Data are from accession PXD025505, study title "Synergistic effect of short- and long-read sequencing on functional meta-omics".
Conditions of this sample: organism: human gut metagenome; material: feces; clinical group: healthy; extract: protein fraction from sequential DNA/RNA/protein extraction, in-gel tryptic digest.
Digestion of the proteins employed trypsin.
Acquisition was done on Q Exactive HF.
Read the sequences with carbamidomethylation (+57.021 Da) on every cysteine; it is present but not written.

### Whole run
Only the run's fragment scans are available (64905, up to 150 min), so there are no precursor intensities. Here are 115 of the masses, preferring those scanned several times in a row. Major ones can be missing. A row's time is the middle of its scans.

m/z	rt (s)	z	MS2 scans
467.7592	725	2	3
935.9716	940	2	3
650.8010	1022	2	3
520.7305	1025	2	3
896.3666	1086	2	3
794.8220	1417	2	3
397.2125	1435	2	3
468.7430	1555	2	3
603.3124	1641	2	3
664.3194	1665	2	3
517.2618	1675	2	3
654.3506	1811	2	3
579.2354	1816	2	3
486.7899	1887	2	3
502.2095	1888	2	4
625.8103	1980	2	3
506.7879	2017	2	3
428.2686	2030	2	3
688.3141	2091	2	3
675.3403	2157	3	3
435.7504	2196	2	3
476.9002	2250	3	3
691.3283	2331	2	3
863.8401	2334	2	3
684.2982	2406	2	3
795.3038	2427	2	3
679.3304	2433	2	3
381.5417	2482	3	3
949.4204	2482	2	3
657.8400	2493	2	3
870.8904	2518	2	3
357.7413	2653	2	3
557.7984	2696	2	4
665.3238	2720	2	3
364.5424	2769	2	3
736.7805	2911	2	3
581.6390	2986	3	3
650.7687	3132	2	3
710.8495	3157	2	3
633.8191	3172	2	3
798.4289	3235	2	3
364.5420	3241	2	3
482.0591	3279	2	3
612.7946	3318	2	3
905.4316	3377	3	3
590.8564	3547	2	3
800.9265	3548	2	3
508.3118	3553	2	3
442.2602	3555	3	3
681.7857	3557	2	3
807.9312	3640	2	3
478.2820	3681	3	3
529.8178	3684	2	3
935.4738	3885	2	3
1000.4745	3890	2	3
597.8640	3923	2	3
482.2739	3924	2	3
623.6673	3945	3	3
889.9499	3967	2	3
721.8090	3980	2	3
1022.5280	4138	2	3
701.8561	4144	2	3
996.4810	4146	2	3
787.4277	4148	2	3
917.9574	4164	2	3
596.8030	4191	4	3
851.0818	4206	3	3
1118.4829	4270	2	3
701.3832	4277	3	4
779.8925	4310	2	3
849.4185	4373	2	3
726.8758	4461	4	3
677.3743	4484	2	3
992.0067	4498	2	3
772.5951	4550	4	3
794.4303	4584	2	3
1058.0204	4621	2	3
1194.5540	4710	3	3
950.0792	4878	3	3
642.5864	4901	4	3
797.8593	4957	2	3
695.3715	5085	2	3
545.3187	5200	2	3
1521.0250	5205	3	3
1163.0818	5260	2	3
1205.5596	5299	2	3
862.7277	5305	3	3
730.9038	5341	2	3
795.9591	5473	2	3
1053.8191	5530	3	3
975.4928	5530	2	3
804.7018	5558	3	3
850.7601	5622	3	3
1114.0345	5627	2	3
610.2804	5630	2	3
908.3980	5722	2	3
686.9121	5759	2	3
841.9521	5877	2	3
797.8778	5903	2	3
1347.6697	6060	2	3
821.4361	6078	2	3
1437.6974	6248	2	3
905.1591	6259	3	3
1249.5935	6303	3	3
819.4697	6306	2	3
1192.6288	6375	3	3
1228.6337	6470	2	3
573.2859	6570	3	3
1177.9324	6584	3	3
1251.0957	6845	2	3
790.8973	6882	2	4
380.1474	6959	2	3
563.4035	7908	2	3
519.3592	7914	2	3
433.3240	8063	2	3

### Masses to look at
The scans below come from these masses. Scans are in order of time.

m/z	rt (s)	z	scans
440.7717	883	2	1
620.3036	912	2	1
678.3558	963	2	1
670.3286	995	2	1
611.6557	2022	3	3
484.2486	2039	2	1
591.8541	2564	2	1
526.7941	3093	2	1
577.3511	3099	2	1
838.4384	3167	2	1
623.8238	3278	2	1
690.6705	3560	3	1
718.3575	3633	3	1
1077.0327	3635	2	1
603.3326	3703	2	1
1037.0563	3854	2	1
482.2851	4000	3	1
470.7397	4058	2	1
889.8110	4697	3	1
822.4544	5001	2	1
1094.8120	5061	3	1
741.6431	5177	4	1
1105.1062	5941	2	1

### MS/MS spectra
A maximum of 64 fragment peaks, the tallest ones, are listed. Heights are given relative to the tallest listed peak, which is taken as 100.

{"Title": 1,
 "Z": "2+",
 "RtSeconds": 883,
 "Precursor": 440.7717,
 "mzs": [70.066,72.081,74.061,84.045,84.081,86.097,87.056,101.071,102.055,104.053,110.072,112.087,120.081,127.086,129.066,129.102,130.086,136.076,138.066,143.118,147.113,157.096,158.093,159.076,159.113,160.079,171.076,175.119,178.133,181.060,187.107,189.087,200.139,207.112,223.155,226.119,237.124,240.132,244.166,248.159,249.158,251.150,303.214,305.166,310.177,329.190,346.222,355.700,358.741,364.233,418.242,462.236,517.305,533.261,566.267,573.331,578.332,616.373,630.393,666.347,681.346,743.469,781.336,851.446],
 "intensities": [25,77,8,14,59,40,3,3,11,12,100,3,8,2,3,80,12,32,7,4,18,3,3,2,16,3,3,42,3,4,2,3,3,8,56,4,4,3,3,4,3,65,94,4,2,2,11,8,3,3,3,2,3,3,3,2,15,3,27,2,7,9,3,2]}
Labelled peaks:
| m/z | ion |
|---|---|
| 175.12 | y1 +R |
| 303.21 | y2 +K |
| 418.24 | y3 +D |
| 517.31 | y4 +V |
| 630.39 | y5 +L |
| 743.47 | y6 +L |
| 251.15 | b2 +HL |
| 364.23 | b3 +L |
| 578.33 | b5 +VD |
| 158.09 | y1-NH3 |
| 346.22 | b3-H2O |
| 223.16 | a2 |
| 72.08 | imm(V) |
| 84.08 | imm(K-NH3) |
| 86.10 | imm(L/I) |
| 110.07 | imm(H) |
| 112.09 | imm(R-NH3) |
Likeliest peptide: HLLVDKR [very strong, 99%]

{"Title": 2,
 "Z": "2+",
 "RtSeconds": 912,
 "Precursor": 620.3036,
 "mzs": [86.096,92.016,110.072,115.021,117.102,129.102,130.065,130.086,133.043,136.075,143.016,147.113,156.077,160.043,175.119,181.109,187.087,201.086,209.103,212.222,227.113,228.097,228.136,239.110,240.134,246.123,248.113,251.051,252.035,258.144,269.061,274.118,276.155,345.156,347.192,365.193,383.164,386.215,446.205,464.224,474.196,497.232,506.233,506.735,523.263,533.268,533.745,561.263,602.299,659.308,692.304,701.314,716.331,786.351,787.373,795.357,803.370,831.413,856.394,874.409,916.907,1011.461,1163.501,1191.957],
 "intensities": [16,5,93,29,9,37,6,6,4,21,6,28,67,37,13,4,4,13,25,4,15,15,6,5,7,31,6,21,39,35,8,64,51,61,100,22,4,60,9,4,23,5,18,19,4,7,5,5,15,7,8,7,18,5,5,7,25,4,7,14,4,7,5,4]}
Labelled peaks: no ion series assigned
Likeliest peptide: unassigned

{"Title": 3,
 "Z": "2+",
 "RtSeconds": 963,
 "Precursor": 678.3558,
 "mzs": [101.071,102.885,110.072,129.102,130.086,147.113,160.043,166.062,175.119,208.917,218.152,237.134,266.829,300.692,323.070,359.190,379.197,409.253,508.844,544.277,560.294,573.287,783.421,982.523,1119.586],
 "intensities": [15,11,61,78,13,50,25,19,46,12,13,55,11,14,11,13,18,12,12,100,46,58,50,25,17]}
Labelled peaks:
| m/z | ion |
|---|---|
| 147.11 | y1 +K |
| 218.15 | y2 +A |
| 982.52 | y10 |
| 1119.59 | y11 +H |
| 560.29 | y11 2+ |
| 237.13 | b2 +VH |
| 573.29 | b6 |
| 783.42 | b8 +PI |
| 129.10 | y1-H2O |
| 130.09 | y1-NH3 |
| 110.07 | imm(H) |
Likeliest peptide: VHHGAAPIPEEAK [very strong, 99%]

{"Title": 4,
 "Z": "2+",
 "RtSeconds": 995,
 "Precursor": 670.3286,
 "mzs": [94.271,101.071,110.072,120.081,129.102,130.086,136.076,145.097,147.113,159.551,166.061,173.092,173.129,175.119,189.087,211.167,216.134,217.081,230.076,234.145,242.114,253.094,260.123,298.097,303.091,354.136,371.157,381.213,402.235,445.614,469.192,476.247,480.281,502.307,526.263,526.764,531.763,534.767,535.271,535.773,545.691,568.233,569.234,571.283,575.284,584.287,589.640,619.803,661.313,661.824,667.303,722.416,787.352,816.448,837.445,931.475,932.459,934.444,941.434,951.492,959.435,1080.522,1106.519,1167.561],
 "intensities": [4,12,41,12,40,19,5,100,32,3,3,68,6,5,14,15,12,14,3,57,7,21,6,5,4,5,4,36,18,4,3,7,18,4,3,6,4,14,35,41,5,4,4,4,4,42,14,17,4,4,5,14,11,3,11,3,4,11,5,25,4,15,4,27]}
Labelled peaks:
| m/z | ion |
|---|---|
| 147.11 | y1 +K |
| 234.15 | y2 +S |
| 381.21 | y3 +F |
| 480.28 | y4 +V |
| 722.42 | y6 +NK |
| 837.45 | y7 +D |
| 951.49 | y8 +N |
| 476.25 | y8 2+ |
| 1080.52 | y9 +E |
| 1167.56 | y10 +S |
| 584.29 | y10 2+ |
| 619.80 | y11 2+ +A |
| 173.09 | b2 +TA |
| 260.12 | b3 +S |
| 959.44 | b9 |
| 1106.52 | b10 +F |
| 129.10 | y1-H2O |
| 130.09 | y1-NH3 |
| 216.13 | y2-H2O |
| 531.76 | y9-H2O 2+ |
| 575.28 | y10-H2O 2+ |
| 242.11 | b3-H2O |
| 371.16 | b4-H2O |
| 941.43 | b9-H2O |
| 145.10 | a2 |
| 189.09 | int(SE-CO) |
| 217.08 | int(SE) |
| 230.08 | int(ND) |
| 120.08 | imm(F) |
Likeliest peptide: TASENDNKVFSK [very strong, 99%]

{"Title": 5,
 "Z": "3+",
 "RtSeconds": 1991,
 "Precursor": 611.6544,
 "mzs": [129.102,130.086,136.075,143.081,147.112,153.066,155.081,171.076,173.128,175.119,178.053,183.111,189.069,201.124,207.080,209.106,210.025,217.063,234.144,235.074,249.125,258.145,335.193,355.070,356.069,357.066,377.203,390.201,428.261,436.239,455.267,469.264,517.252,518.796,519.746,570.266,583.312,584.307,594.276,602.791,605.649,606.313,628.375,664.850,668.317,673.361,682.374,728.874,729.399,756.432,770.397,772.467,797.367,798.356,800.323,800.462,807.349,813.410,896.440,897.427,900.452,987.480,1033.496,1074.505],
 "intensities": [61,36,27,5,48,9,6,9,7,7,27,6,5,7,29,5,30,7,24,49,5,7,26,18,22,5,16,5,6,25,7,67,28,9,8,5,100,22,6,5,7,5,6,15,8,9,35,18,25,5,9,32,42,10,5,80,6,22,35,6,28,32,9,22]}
Labelled peaks:
| m/z | ion |
|---|---|
| 147.11 | y1 +K |
| 377.20 | y3 +TE |
| 668.32 | y5 +YQ |
| 797.37 | y6 +E |
| 896.44 | y7 +V |
| 1033.50 | y8 +H |
| 517.25 | y8 2+ |
| 428.26 | b4 |
| 628.38 | b6 +IS |
| 800.46 | b8 +TA |
| 469.26 | b9 2+ +H |
| 518.80 | b10 2+ +V |
| 583.31 | b11 2+ +E |
| 664.85 | b12 2+ +Y |
| 728.87 | b13 2+ +Q |
| 129.10 | y1-H2O |
| 130.09 | y1-NH3 |
| 258.15 | y2-H2O |
| 770.40 | b14-H2O 2+ |
| 772.47 | a8 |
| 605.65 | p-H2O 3+ |
| 173.13 | int(IS-CO) |
| 183.11 | int(IS-H2O) |
| 201.12 | int(IS) |
| 136.08 | imm(Y) |
Likeliest peptide: RGITISTAHVEYQTEK [very strong, 99%]

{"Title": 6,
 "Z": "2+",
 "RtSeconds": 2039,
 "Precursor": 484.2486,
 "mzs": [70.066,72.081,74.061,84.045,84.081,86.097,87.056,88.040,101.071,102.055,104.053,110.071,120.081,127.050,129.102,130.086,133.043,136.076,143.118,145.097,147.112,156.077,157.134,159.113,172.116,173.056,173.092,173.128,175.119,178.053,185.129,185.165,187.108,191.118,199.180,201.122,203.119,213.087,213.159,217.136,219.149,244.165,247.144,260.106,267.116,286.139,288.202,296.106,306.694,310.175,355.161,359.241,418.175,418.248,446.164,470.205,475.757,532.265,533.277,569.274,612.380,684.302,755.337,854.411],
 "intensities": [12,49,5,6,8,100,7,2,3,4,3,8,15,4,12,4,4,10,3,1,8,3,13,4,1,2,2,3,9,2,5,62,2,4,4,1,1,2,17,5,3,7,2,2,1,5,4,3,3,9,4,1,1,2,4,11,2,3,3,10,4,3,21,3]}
Labelled peaks:
| m/z | ion |
|---|---|
| 147.11 | y1 +K |
| 310.18 | y2 +Y |
| 470.21 | y3 +C |
| 569.27 | y4 +V |
| 684.30 | y5 +D |
| 755.34 | y6 +A |
| 854.41 | y7 +V |
| 213.16 | b2 +LV |
| 129.10 | y1-H2O |
| 130.09 | y1-NH3 |
| 185.17 | a2 |
| 260.11 | int(VC) |
| 286.14 | int(VAD) |
| 72.08 | imm(V) |
| 84.08 | imm(K-NH3) |
| 86.10 | imm(L/I) |
| 88.04 | imm(D) |
| 133.04 | imm(C(cam)) |
| 136.08 | imm(Y) |
Likeliest peptide: LVADVCYK [very strong, 99%]

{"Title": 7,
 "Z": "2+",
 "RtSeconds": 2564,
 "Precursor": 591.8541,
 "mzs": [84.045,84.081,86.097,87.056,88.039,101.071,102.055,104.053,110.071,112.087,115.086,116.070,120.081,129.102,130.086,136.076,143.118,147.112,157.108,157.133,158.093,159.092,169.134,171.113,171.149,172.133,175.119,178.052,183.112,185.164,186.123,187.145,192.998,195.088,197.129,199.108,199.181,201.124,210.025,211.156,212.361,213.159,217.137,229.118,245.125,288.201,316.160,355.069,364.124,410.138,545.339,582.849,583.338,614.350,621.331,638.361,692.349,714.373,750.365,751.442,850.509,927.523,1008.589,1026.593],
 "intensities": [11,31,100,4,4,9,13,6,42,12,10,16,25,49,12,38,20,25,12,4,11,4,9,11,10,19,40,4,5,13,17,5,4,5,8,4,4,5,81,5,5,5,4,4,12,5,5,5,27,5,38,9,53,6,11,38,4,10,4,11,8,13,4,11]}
Labelled peaks:
| m/z | ion |
|---|---|
| 175.12 | y1 +R |
| 545.34 | y5 |
| 927.52 | y9 |
| 1026.59 | y10 +V |
| 638.36 | b6 |
| 751.44 | b7 +L |
| 850.51 | b8 +V |
| 1008.59 | b10 +AS |
| 157.11 | y1-H2O |
| 158.09 | y1-NH3 |
| 245.13 | y2-NH3 |
| 316.16 | y3-NH3 |
| 621.33 | b6-NH3 |
| 582.85 | p-H2O 2+ |
| 583.34 | p-NH3 2+ |
| 86.10 | imm(L/I) |
| 88.04 | imm(D) |
| 112.09 | imm(R-NH3) |
Likeliest peptide: RVGPIDLVASR [very strong, 99%]

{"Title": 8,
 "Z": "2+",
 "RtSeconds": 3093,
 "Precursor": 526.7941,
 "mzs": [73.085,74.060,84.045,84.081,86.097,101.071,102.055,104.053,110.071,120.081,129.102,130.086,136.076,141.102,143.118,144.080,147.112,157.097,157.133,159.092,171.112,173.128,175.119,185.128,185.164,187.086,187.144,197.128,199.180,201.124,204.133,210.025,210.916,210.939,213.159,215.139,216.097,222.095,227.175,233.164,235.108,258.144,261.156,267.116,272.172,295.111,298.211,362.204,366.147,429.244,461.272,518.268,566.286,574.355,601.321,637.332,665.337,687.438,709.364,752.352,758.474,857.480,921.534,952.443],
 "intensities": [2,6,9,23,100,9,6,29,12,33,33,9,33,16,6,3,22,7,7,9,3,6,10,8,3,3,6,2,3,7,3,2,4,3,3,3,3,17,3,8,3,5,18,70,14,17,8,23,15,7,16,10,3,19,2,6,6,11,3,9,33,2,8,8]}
Labelled peaks:
| m/z | ion |
|---|---|
| 147.11 | y1 +K |
| 204.13 | y2 +G |
| 261.16 | y3 +G |
| 362.20 | y4 +T |
| 461.27 | y5 +V |
| 574.36 | y6 +I |
| 687.44 | y7 +I |
| 758.47 | y8 +A |
| 921.53 | y9 +Y |
| 295.11 | b2 +MY |
| 366.15 | b3 +A |
| 129.10 | y1-H2O |
| 130.09 | y1-NH3 |
| 267.12 | a2 |
| 157.13 | int(AI-CO) |
| 173.13 | int(VT-CO) |
| 185.13 | int(AI) |
| 185.16 | int(IV-CO) |
| 199.18 | int(II-CO) |
| 201.12 | int(VT) |
| 213.16 | int(IV) |
| 216.10 | int(TGG) |
| 227.18 | int(II) |
| 235.11 | int(YA) |
| 258.14 | int(VTG) |
| 298.21 | int(AII) |
| 74.06 | imm(T) |
| 84.08 | imm(K-NH3) |
| 86.10 | imm(L/I) |
| 104.05 | imm(M) |
| 136.08 | imm(Y) |
Likeliest peptide: MYAIIVTGGK [very strong, 99%]

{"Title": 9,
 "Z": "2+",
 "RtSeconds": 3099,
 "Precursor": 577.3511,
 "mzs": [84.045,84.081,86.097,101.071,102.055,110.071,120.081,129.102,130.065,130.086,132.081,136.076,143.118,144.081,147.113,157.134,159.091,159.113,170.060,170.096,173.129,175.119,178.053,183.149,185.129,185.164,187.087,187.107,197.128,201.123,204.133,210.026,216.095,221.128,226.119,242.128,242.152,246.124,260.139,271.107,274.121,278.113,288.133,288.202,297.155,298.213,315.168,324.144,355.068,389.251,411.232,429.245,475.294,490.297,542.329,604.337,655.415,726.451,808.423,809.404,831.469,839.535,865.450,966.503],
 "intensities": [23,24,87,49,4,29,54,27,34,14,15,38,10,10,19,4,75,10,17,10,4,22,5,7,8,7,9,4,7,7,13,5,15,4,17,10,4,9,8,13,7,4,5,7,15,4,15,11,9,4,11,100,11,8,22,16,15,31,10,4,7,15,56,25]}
Labelled peaks:
| m/z | ion |
|---|---|
| 147.11 | y1 +K |
| 204.13 | y2 +G |
| 429.25 | y4 +PQ |
| 542.33 | y5 +L |
| 655.42 | y6 +L |
| 726.45 | y7 +A |
| 839.54 | y8 +L |
| 187.11 | b2 +VS |
| 315.17 | b3 +Q |
| 129.10 | y1-H2O |
| 130.09 | y1-NH3 |
| 411.23 | y4-H2O |
| 297.16 | b3-H2O |
| 159.11 | a2 |
| 298.21 | int(LAL) |
| 84.05 | imm(Q-NH3) |
| 84.08 | imm(K-NH3) |
| 86.10 | imm(L/I) |
| 101.07 | imm(Q) |
Likeliest peptide: VSQLALLPQGK [very strong, 99%]

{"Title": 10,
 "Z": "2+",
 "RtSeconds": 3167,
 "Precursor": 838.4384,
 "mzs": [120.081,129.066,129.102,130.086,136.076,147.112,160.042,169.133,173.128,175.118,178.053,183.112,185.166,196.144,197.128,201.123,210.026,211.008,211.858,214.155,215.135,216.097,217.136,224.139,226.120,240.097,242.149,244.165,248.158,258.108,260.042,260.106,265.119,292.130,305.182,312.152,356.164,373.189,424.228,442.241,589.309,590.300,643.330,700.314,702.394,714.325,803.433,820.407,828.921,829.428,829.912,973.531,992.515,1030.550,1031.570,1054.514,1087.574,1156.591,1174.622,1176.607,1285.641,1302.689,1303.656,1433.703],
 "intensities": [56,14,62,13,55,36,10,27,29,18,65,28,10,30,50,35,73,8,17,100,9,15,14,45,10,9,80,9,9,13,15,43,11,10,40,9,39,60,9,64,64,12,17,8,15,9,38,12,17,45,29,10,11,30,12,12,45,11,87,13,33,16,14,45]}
Labelled peaks:
| m/z | ion |
|---|---|
| 147.11 | y1 +K |
| 248.16 | y2 +T |
| 305.18 | y3 +G |
| 442.24 | y4 +H |
| 589.31 | y5 +F |
| 702.39 | y6 +I |
| 803.43 | y7 +T |
| 973.53 | y9 +GL |
| 1030.55 | y10 +G |
| 1087.57 | y11 +G |
| 1174.62 | y12 +S |
| 1302.69 | y13 +Q |
| 1433.70 | y14 +M |
| 242.15 | b2 +QL |
| 373.19 | b3 +M |
| 129.10 | y1-H2O |
| 130.09 | y1-NH3 |
| 424.23 | y4-H2O |
| 1156.59 | y12-H2O |
| 1285.64 | y13-NH3 |
| 643.33 | y13-NH3 2+ |
| 224.14 | b2-H2O |
| 356.16 | b3-NH3 |
| 214.16 | a2 |
| 828.92 | p-H2O 2+ |
| 829.43 | p-NH3 2+ |
| 216.10 | int(QS) |
| 260.11 | int(MQ) |
| 120.08 | imm(F) |
Likeliest peptide: QLMQSGGGLTIFHGTK with an M+1 precursor [very strong, 99%]

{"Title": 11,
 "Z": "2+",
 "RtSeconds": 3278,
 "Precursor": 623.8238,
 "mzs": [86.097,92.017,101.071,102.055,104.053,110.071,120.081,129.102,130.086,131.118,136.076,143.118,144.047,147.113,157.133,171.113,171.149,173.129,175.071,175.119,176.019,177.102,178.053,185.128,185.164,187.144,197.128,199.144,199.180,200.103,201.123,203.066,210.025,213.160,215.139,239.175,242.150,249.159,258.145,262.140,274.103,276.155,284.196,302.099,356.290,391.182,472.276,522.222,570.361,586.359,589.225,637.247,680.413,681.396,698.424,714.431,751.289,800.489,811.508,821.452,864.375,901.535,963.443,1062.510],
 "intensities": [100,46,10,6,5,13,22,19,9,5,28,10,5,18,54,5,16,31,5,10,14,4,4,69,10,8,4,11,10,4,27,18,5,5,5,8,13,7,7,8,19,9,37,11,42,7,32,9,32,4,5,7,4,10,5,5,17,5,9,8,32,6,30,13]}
Labelled peaks:
| m/z | ion |
|---|---|
| 147.11 | y1 +K |
| 276.16 | y2 +E |
| 391.18 | y3 +D |
| 522.22 | y4 +M |
| 637.25 | y5 +D |
| 751.29 | y6 +N |
| 864.38 | y7 +L |
| 963.44 | y8 +V |
| 1062.51 | y9 +V |
| 185.13 | b2 +AL |
| 284.20 | b3 +V |
| 129.10 | y1-H2O |
| 130.09 | y1-NH3 |
| 258.15 | y2-H2O |
| 157.13 | a2 |
| 171.15 | int(VV-CO) |
| 185.16 | int(LV-CO) |
| 199.14 | int(VV) |
| 213.16 | int(LV) |
| 86.10 | imm(L/I) |
| 102.06 | imm(E) |
| 104.05 | imm(M) |
Likeliest peptide: ALVVLNDMDEK [very strong, 99%]

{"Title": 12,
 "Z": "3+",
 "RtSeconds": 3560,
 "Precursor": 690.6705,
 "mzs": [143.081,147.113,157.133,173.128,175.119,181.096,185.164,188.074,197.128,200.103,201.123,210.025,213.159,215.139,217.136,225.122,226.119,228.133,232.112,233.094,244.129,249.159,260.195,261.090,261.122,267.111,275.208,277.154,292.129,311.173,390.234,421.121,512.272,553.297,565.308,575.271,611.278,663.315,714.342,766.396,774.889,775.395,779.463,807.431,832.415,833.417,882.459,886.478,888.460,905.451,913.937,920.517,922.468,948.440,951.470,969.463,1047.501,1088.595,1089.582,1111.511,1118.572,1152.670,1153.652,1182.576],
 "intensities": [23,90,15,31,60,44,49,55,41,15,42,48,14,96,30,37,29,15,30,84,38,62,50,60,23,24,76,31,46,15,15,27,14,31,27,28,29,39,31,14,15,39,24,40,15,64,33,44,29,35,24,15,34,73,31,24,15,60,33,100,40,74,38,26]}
Labelled peaks:
| m/z | ion |
|---|---|
| 147.11 | y1 +K |
| 275.21 | y2 +K |
| 390.23 | y3 +D |
| 553.30 | y4 +Y |
| 277.15 | y4 2+ |
| 779.46 | y6 +LI |
| 1152.67 | y9 +PYI |
| 261.09 | b2 +ME |
| 421.12 | b3 +C |
| 766.40 | y12-H2O 2+ |
| 233.09 | a2 |
Likeliest peptide: MECVMEHPYILIYDKK with an M+1 precursor [very strong, 99%]

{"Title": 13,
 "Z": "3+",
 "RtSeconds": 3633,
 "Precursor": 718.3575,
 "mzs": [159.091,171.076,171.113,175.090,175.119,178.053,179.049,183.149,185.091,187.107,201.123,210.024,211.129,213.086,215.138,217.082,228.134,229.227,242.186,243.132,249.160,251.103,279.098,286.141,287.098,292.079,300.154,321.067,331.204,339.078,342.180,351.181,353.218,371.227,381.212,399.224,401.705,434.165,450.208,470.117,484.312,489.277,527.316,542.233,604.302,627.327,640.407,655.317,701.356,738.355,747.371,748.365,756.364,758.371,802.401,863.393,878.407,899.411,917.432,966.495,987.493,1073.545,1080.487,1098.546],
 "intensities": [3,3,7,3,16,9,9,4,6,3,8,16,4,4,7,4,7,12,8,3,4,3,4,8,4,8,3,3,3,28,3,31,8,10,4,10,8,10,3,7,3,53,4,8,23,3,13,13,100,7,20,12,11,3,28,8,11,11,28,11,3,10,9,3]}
Labelled peaks:
| m/z | ion |
|---|---|
| 175.12 | y1 +R |
| 331.20 | y3 +GV |
| 489.28 | y5 +GT |
| 604.30 | y6 +D |
| 701.36 | y7 +P |
| 351.18 | y7 2+ |
| 802.40 | y8 +T |
| 401.71 | y8 2+ |
| 917.43 | y9 +D |
| 1080.49 | y10 +Y |
| 242.19 | b2 +LK |
| 371.23 | b3 +E |
| 484.31 | b4 +L |
| 640.41 | b6 +GV |
| 1073.55 | b10 |
| 342.18 | y7-H2O 2+ |
| 899.41 | y9-H2O |
| 450.21 | y9-H2O 2+ |
| 353.22 | b3-H2O |
| 171.11 | int(LG) |
| 185.09 | int(PD-CO) |
| 213.09 | int(PD) |
| 215.14 | int(EL-CO) |
| 217.08 | int(DT) |
| 243.13 | int(EL) |
| 251.10 | int(DY-CO) |
| 279.10 | int(DY) |
| 287.10 | int(GND) |
| 300.15 | int(ELG) |
| 399.22 | int(ELGV) |
| 434.17 | int(FGND) |
Likeliest peptide: LKELGVFGNDYDTPDGTGVR [very strong, 99%]

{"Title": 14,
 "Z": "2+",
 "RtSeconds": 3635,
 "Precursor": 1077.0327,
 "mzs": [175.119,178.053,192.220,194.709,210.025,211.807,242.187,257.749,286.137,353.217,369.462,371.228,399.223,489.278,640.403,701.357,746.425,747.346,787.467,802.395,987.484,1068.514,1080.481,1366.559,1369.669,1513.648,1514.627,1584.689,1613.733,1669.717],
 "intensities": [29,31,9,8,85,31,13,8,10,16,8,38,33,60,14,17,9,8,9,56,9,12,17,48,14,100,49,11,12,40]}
The same neutral mass as scan 13, in a different charge state and at about the same time. Shared peaks include that scan's b2, b3, b6, y1, y5, y7, y8 and y10.
Labelled peaks:
| m/z | ion |
|---|---|
| 175.12 | y1 +R |
| 489.28 | y5 |
| 701.36 | y7 +PD |
| 802.40 | y8 +T |
| 1080.48 | y10 +YD |
| 1513.65 | y14 |
| 1669.72 | y16 +GV |
| 242.19 | b2 +LK |
| 371.23 | b3 +E |
| 640.40 | b6 +LGV |
| 787.47 | b7 +F |
| 353.22 | b3-H2O |
| 1068.51 | p-NH3 2+ |
| 399.22 | int(ELGV) |
Likeliest peptide: LKELGVFGNDYDTPDGTGVR [very strong, 99%]

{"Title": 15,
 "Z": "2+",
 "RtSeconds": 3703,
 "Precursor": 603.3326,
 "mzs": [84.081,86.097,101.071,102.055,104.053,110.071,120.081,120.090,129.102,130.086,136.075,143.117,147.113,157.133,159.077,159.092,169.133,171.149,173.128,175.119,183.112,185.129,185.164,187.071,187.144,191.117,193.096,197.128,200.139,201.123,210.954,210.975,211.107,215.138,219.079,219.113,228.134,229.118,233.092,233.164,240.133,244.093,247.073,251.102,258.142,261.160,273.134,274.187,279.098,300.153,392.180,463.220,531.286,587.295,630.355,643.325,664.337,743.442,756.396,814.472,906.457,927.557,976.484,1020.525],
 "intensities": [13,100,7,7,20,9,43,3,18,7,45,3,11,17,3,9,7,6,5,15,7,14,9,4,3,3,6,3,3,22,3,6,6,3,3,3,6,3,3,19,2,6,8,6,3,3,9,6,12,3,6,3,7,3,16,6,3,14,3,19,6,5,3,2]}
Labelled peaks:
| m/z | ion |
|---|---|
| 175.12 | y1 +R |
| 274.19 | y2 +V |
| 531.29 | y4 +QE |
| 630.36 | y5 +V |
| 743.44 | y6 +L |
| 814.47 | y7 +A |
| 927.56 | y8 +I |
| 279.10 | b2 +YD |
| 392.18 | b3 +I |
| 463.22 | b4 +A |
| 251.10 | a2 |
| 157.13 | int(IA-CO) |
| 185.13 | int(IA) |
| 200.14 | int(VQ-CO) |
| 201.12 | int(DI-CO) |
| 228.13 | int(VQ) |
| 229.12 | int(DI) |
| 300.15 | int(DIA) |
| 86.10 | imm(L/I) |
| 101.07 | imm(Q) |
| 102.06 | imm(E) |
| 136.08 | imm(Y) |
Likeliest peptide: YDIALVQEVR [strong, 95%]

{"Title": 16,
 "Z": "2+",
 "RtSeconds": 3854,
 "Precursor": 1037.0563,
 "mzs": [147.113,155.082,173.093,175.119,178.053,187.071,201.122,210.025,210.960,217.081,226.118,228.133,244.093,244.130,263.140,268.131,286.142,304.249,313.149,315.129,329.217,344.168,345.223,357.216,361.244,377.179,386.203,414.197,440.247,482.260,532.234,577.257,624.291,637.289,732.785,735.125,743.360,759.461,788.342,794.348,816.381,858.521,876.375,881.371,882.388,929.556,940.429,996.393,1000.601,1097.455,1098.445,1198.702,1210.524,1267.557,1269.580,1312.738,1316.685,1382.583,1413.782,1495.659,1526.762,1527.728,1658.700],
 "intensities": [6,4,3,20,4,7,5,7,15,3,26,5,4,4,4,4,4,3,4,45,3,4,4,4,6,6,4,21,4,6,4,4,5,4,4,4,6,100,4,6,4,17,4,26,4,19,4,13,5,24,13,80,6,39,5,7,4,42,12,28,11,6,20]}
Labelled peaks:
| m/z | ion |
|---|---|
| 147.11 | y1 +K |
| 361.24 | y3 +TI |
| 759.46 | y7 |
| 858.52 | y8 +V |
| 929.56 | y9 +A |
| 1000.60 | y10 +A |
| 1198.70 | y12 +PT |
| 1312.74 | y13 +N |
| 1413.78 | y14 +T |
| 173.09 | b2 +AT |
| 244.13 | b3 +A |
| 357.22 | b4 +L |
| 155.08 | b2-H2O |
| 226.12 | b3-H2O |
| 743.36 | b8-H2O |
| 329.22 | a4 |
| 313.15 | int(TNP) |
| 414.20 | int(TNPT) |
| 440.25 | int(PTAAV) |
Likeliest peptide: ATALSSETNPTAAVPSTLTIK [very strong, 99%]

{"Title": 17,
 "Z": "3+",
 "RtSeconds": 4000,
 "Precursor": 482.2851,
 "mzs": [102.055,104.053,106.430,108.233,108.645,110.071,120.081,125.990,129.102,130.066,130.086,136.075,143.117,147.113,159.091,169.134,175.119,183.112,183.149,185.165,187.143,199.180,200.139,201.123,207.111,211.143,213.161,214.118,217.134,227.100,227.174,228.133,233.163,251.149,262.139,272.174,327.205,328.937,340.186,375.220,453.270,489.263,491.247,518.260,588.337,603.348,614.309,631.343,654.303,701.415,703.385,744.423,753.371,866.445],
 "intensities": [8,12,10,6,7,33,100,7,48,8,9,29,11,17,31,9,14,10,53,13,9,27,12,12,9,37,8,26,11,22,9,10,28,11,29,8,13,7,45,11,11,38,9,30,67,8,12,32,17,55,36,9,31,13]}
Labelled peaks:
| m/z | ion |
|---|---|
| 147.11 | y1 +K |
| 262.14 | y2 +D |
| 375.22 | y3 +L |
| 489.26 | y4 +N |
| 588.34 | y5 +V |
| 701.42 | y6 +L |
| 518.26 | b4 |
| 631.34 | b5 +I |
| 744.42 | b6 +L |
| 129.10 | y1-H2O |
| 130.09 | y1-NH3 |
| 614.31 | b5-NH3 |
| 603.35 | a5 |
| 340.19 | int(PEI) |
| 453.27 | int(PEIL) |
| 102.06 | imm(E) |
| 136.08 | imm(Y) |
Likeliest peptide: KYPEILLVNLDK [very strong, 99%]

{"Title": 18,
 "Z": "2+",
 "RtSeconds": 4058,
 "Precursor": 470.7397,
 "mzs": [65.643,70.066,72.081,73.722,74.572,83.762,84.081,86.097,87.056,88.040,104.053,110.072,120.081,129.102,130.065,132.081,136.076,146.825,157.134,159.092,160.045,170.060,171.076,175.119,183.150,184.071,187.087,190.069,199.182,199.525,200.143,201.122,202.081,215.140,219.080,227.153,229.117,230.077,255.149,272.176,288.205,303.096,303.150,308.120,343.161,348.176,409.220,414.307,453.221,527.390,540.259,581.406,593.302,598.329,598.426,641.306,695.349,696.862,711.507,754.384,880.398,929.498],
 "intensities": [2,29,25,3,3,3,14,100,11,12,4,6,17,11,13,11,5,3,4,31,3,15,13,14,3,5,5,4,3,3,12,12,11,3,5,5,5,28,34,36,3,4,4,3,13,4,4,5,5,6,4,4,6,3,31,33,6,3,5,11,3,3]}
Labelled peaks:
| m/z | ion |
|---|---|
| 175.12 | y1 +R |
| 409.22 | y3 +FS |
| 540.26 | y4 +M |
| 641.31 | y5 +T |
| 754.38 | y6 +L |
| 272.18 | a2 |
| 86.10 | imm(L/I) |
| 104.05 | imm(M) |
| 120.08 | imm(F) |
| 159.09 | imm(W) |
Likeliest peptide: WLTMFSR [very strong, 98%]

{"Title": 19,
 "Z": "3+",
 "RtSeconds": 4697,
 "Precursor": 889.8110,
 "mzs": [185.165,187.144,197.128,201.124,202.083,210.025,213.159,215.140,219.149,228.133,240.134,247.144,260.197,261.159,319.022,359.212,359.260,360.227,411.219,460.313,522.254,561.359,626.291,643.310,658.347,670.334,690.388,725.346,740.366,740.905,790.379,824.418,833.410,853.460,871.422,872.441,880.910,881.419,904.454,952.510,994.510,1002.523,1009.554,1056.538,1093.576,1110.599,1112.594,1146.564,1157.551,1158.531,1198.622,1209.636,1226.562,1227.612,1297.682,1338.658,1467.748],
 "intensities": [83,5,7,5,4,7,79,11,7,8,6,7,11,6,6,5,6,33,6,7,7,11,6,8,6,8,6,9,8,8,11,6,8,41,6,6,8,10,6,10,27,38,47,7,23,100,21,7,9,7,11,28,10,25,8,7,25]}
Labelled peaks:
| m/z | ion |
|---|---|
| 260.20 | y2 +LK |
| 359.26 | y3 +V |
| 460.31 | y4 +T |
| 561.36 | y5 +T |
| 853.46 | y7 +YE |
| 1009.55 | y9 +GV |
| 1110.60 | y10 +T |
| 213.16 | b2 +VL |
| 360.23 | b3 +F |
| 1002.52 | b9 |
| 1093.58 | y10-NH3 |
| 185.17 | a2 |
| 197.13 | int(PV) |
| 201.12 | int(VT) |
| 202.08 | int(NS) |
| 219.15 | int(FV-CO) |
| 247.14 | int(FV) |
| 261.16 | int(LF) |
Likeliest peptide: VLFVDEKGNPVGNSVTGVYETTVLK with an M+2 precursor [strong, 85%]

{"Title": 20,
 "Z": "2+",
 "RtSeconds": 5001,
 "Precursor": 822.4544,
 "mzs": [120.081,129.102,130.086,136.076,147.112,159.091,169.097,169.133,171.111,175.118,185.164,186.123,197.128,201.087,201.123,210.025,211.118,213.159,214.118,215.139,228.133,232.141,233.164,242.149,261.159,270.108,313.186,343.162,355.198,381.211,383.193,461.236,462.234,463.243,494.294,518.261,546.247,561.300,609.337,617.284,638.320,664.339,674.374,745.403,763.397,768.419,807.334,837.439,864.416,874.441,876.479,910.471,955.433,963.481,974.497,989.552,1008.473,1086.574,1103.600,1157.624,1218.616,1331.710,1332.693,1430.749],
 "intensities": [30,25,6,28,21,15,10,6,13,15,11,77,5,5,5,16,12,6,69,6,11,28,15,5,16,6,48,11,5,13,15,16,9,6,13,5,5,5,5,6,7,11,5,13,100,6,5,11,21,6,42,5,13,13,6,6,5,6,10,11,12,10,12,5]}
Labelled peaks:
| m/z | ion |
|---|---|
| 147.11 | y1 +K |
| 381.21 | y3 +YA |
| 494.29 | y4 +I |
| 763.40 | y7 +PGD |
| 876.48 | y8 +L |
| 989.55 | y9 +I |
| 1103.60 | y10 +N |
| 1218.62 | y11 +D |
| 1331.71 | y12 +L |
| 214.12 | b2 +NV |
| 313.19 | b3 +V |
| 768.42 | b7 |
| 129.10 | y1-H2O |
| 130.09 | y1-NH3 |
| 201.12 | y2-NH3 |
| 1086.57 | y10-NH3 |
| 638.32 | b6-NH3 |
| 186.12 | a2 |
| 185.16 | int(VL-CO) |
| 213.16 | int(VL) |
| 228.13 | int(NI) |
| 270.11 | int(PGD) |
| 343.16 | int(LDN) |
| 383.19 | int(LPGD) |
| 136.08 | imm(Y) |
Likeliest peptide: NVVLDNILPGDIYAK [very strong, 99%]

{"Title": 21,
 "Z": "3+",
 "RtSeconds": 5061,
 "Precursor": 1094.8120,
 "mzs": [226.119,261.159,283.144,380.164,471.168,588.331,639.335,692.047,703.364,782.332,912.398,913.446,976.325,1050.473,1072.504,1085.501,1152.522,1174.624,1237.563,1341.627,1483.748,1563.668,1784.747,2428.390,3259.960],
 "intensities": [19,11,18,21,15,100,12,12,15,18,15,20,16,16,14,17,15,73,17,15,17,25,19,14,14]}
Labelled peaks:
| m/z | ion |
|---|---|
| 588.33 | y5 |
| 703.36 | y6 +D |
| 1237.56 | y11 |
| 1563.67 | y14 +PND |
| 782.33 | y14 2+ |
| 471.17 | b3 +YFC |
| 283.14 | a2 |
Likeliest peptide: YFCLENAPQFLDGYPNDGSCMVDPDTKK with an M+1 precursor [weak, 45%]; else YFCLEN[Deamidated]APQFLDGYPNDGSCMVDPDTKK [very weak, 10%]
The extra dalton could be deamidation or an isotope peak.

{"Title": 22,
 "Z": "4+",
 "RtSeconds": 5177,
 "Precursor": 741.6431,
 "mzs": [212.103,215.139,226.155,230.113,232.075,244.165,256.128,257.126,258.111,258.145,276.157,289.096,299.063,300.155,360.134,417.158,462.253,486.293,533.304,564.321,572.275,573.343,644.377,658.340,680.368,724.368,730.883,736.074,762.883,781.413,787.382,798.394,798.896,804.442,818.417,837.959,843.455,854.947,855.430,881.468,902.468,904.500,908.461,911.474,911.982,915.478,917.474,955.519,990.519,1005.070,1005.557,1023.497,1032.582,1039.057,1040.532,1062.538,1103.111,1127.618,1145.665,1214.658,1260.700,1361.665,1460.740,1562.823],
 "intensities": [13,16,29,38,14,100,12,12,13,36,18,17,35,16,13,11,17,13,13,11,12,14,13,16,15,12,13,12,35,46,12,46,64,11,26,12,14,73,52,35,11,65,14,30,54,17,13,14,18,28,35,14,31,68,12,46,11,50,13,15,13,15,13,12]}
Labelled peaks:
| m/z | ion |
|---|---|
| 276.16 | y2 +EK |
| 462.25 | y4 +SV |
| 904.50 | y8 |
| 1032.58 | y9 +K |
| 1145.67 | y10 +I |
| 573.34 | y10 2+ |
| 1260.70 | y11 +D |
| 730.88 | y13 2+ +AE |
| 781.41 | y14 2+ +T |
| 837.96 | y15 2+ +L |
| 881.47 | y16 2+ +S |
| 990.52 | y18 2+ +AF |
| 1039.06 | y19 2+ +P |
| 1103.11 | y20 2+ +K |
| 902.47 | y24 3+ |
| 258.11 | b3 +ADA |
| 258.15 | y2-H2O |
| 230.11 | a3 |
| 360.13 | int(ACQ) |
| 417.16 | int(TAED) |
Likeliest peptide: ADACQIVKPAFSLTAEDIKTEVLSVEK with an M+1 precursor [very strong, 98%]

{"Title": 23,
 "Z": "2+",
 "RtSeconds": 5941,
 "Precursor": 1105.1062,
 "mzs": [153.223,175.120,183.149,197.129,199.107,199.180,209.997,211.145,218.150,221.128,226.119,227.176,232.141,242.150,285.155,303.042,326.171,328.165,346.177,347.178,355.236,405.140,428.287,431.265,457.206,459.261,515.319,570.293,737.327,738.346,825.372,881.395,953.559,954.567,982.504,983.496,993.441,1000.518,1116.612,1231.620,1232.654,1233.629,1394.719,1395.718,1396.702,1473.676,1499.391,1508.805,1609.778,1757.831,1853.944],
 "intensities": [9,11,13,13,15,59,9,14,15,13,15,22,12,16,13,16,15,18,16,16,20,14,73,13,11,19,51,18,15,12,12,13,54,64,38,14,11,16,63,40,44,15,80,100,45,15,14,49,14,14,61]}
Labelled peaks:
| m/z | ion |
|---|---|
| 218.15 | y2 +AK |
| 428.29 | y4 +PL |
| 515.32 | y5 +S |
| 953.56 | y9 |
| 1394.72 | y12 +YDY |
| 227.18 | b2 +LI |
| 355.24 | b3 +Q |
| 982.50 | y17-NH3 2+ |
| 199.18 | a2 |
| 326.17 | int(PVE) |
| 328.17 | int(PTF-H2O) |
| 346.18 | int(PTF) |
| 459.26 | int(PTFI) |
| 954.57 | y9 iso1 |
| 1395.72 | y12 iso1 |
Likeliest peptide: LIQPTFIYDYPVEISPLAK with an M+2 precursor [strong, 90%]

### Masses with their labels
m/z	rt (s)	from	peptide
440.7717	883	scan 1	HLLVDKR
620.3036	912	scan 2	no label
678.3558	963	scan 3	VHHGAAPIPEEAK
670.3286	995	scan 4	TASENDNKVFSK
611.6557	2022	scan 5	RGITISTAHVEYQTEK
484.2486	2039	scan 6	LVADVCYK
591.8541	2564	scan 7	RVGPIDLVASR
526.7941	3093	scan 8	MYAIIVTGGK
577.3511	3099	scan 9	VSQLALLPQGK
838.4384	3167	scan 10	QLMQSGGGLTIFHGTK with an M+1 precursor
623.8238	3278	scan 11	ALVVLNDMDEK
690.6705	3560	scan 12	MECVMEHPYILIYDKK with an M+1 precursor
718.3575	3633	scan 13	LKELGVFGNDYDTPDGTGVR
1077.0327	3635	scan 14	LKELGVFGNDYDTPDGTGVR
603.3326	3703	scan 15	YDIALVQEVR
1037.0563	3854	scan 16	ATALSSETNPTAAVPSTLTIK
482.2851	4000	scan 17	KYPEILLVNLDK
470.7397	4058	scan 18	WLTMFSR
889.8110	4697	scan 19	VLFVDEKGNPVGNSVTGVYETTVLK with an M+2 precursor
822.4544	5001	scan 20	NVVLDNILPGDIYAK
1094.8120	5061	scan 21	YFCLENAPQFLDGYPNDGSCMVDPDTKK with an M+1 precursor (only a guess)
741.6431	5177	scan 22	ADACQIVKPAFSLTAEDIKTEVLSVEK with an M+1 precursor
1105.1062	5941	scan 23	LIQPTFIYDYPVEISPLAK with an M+2 precursor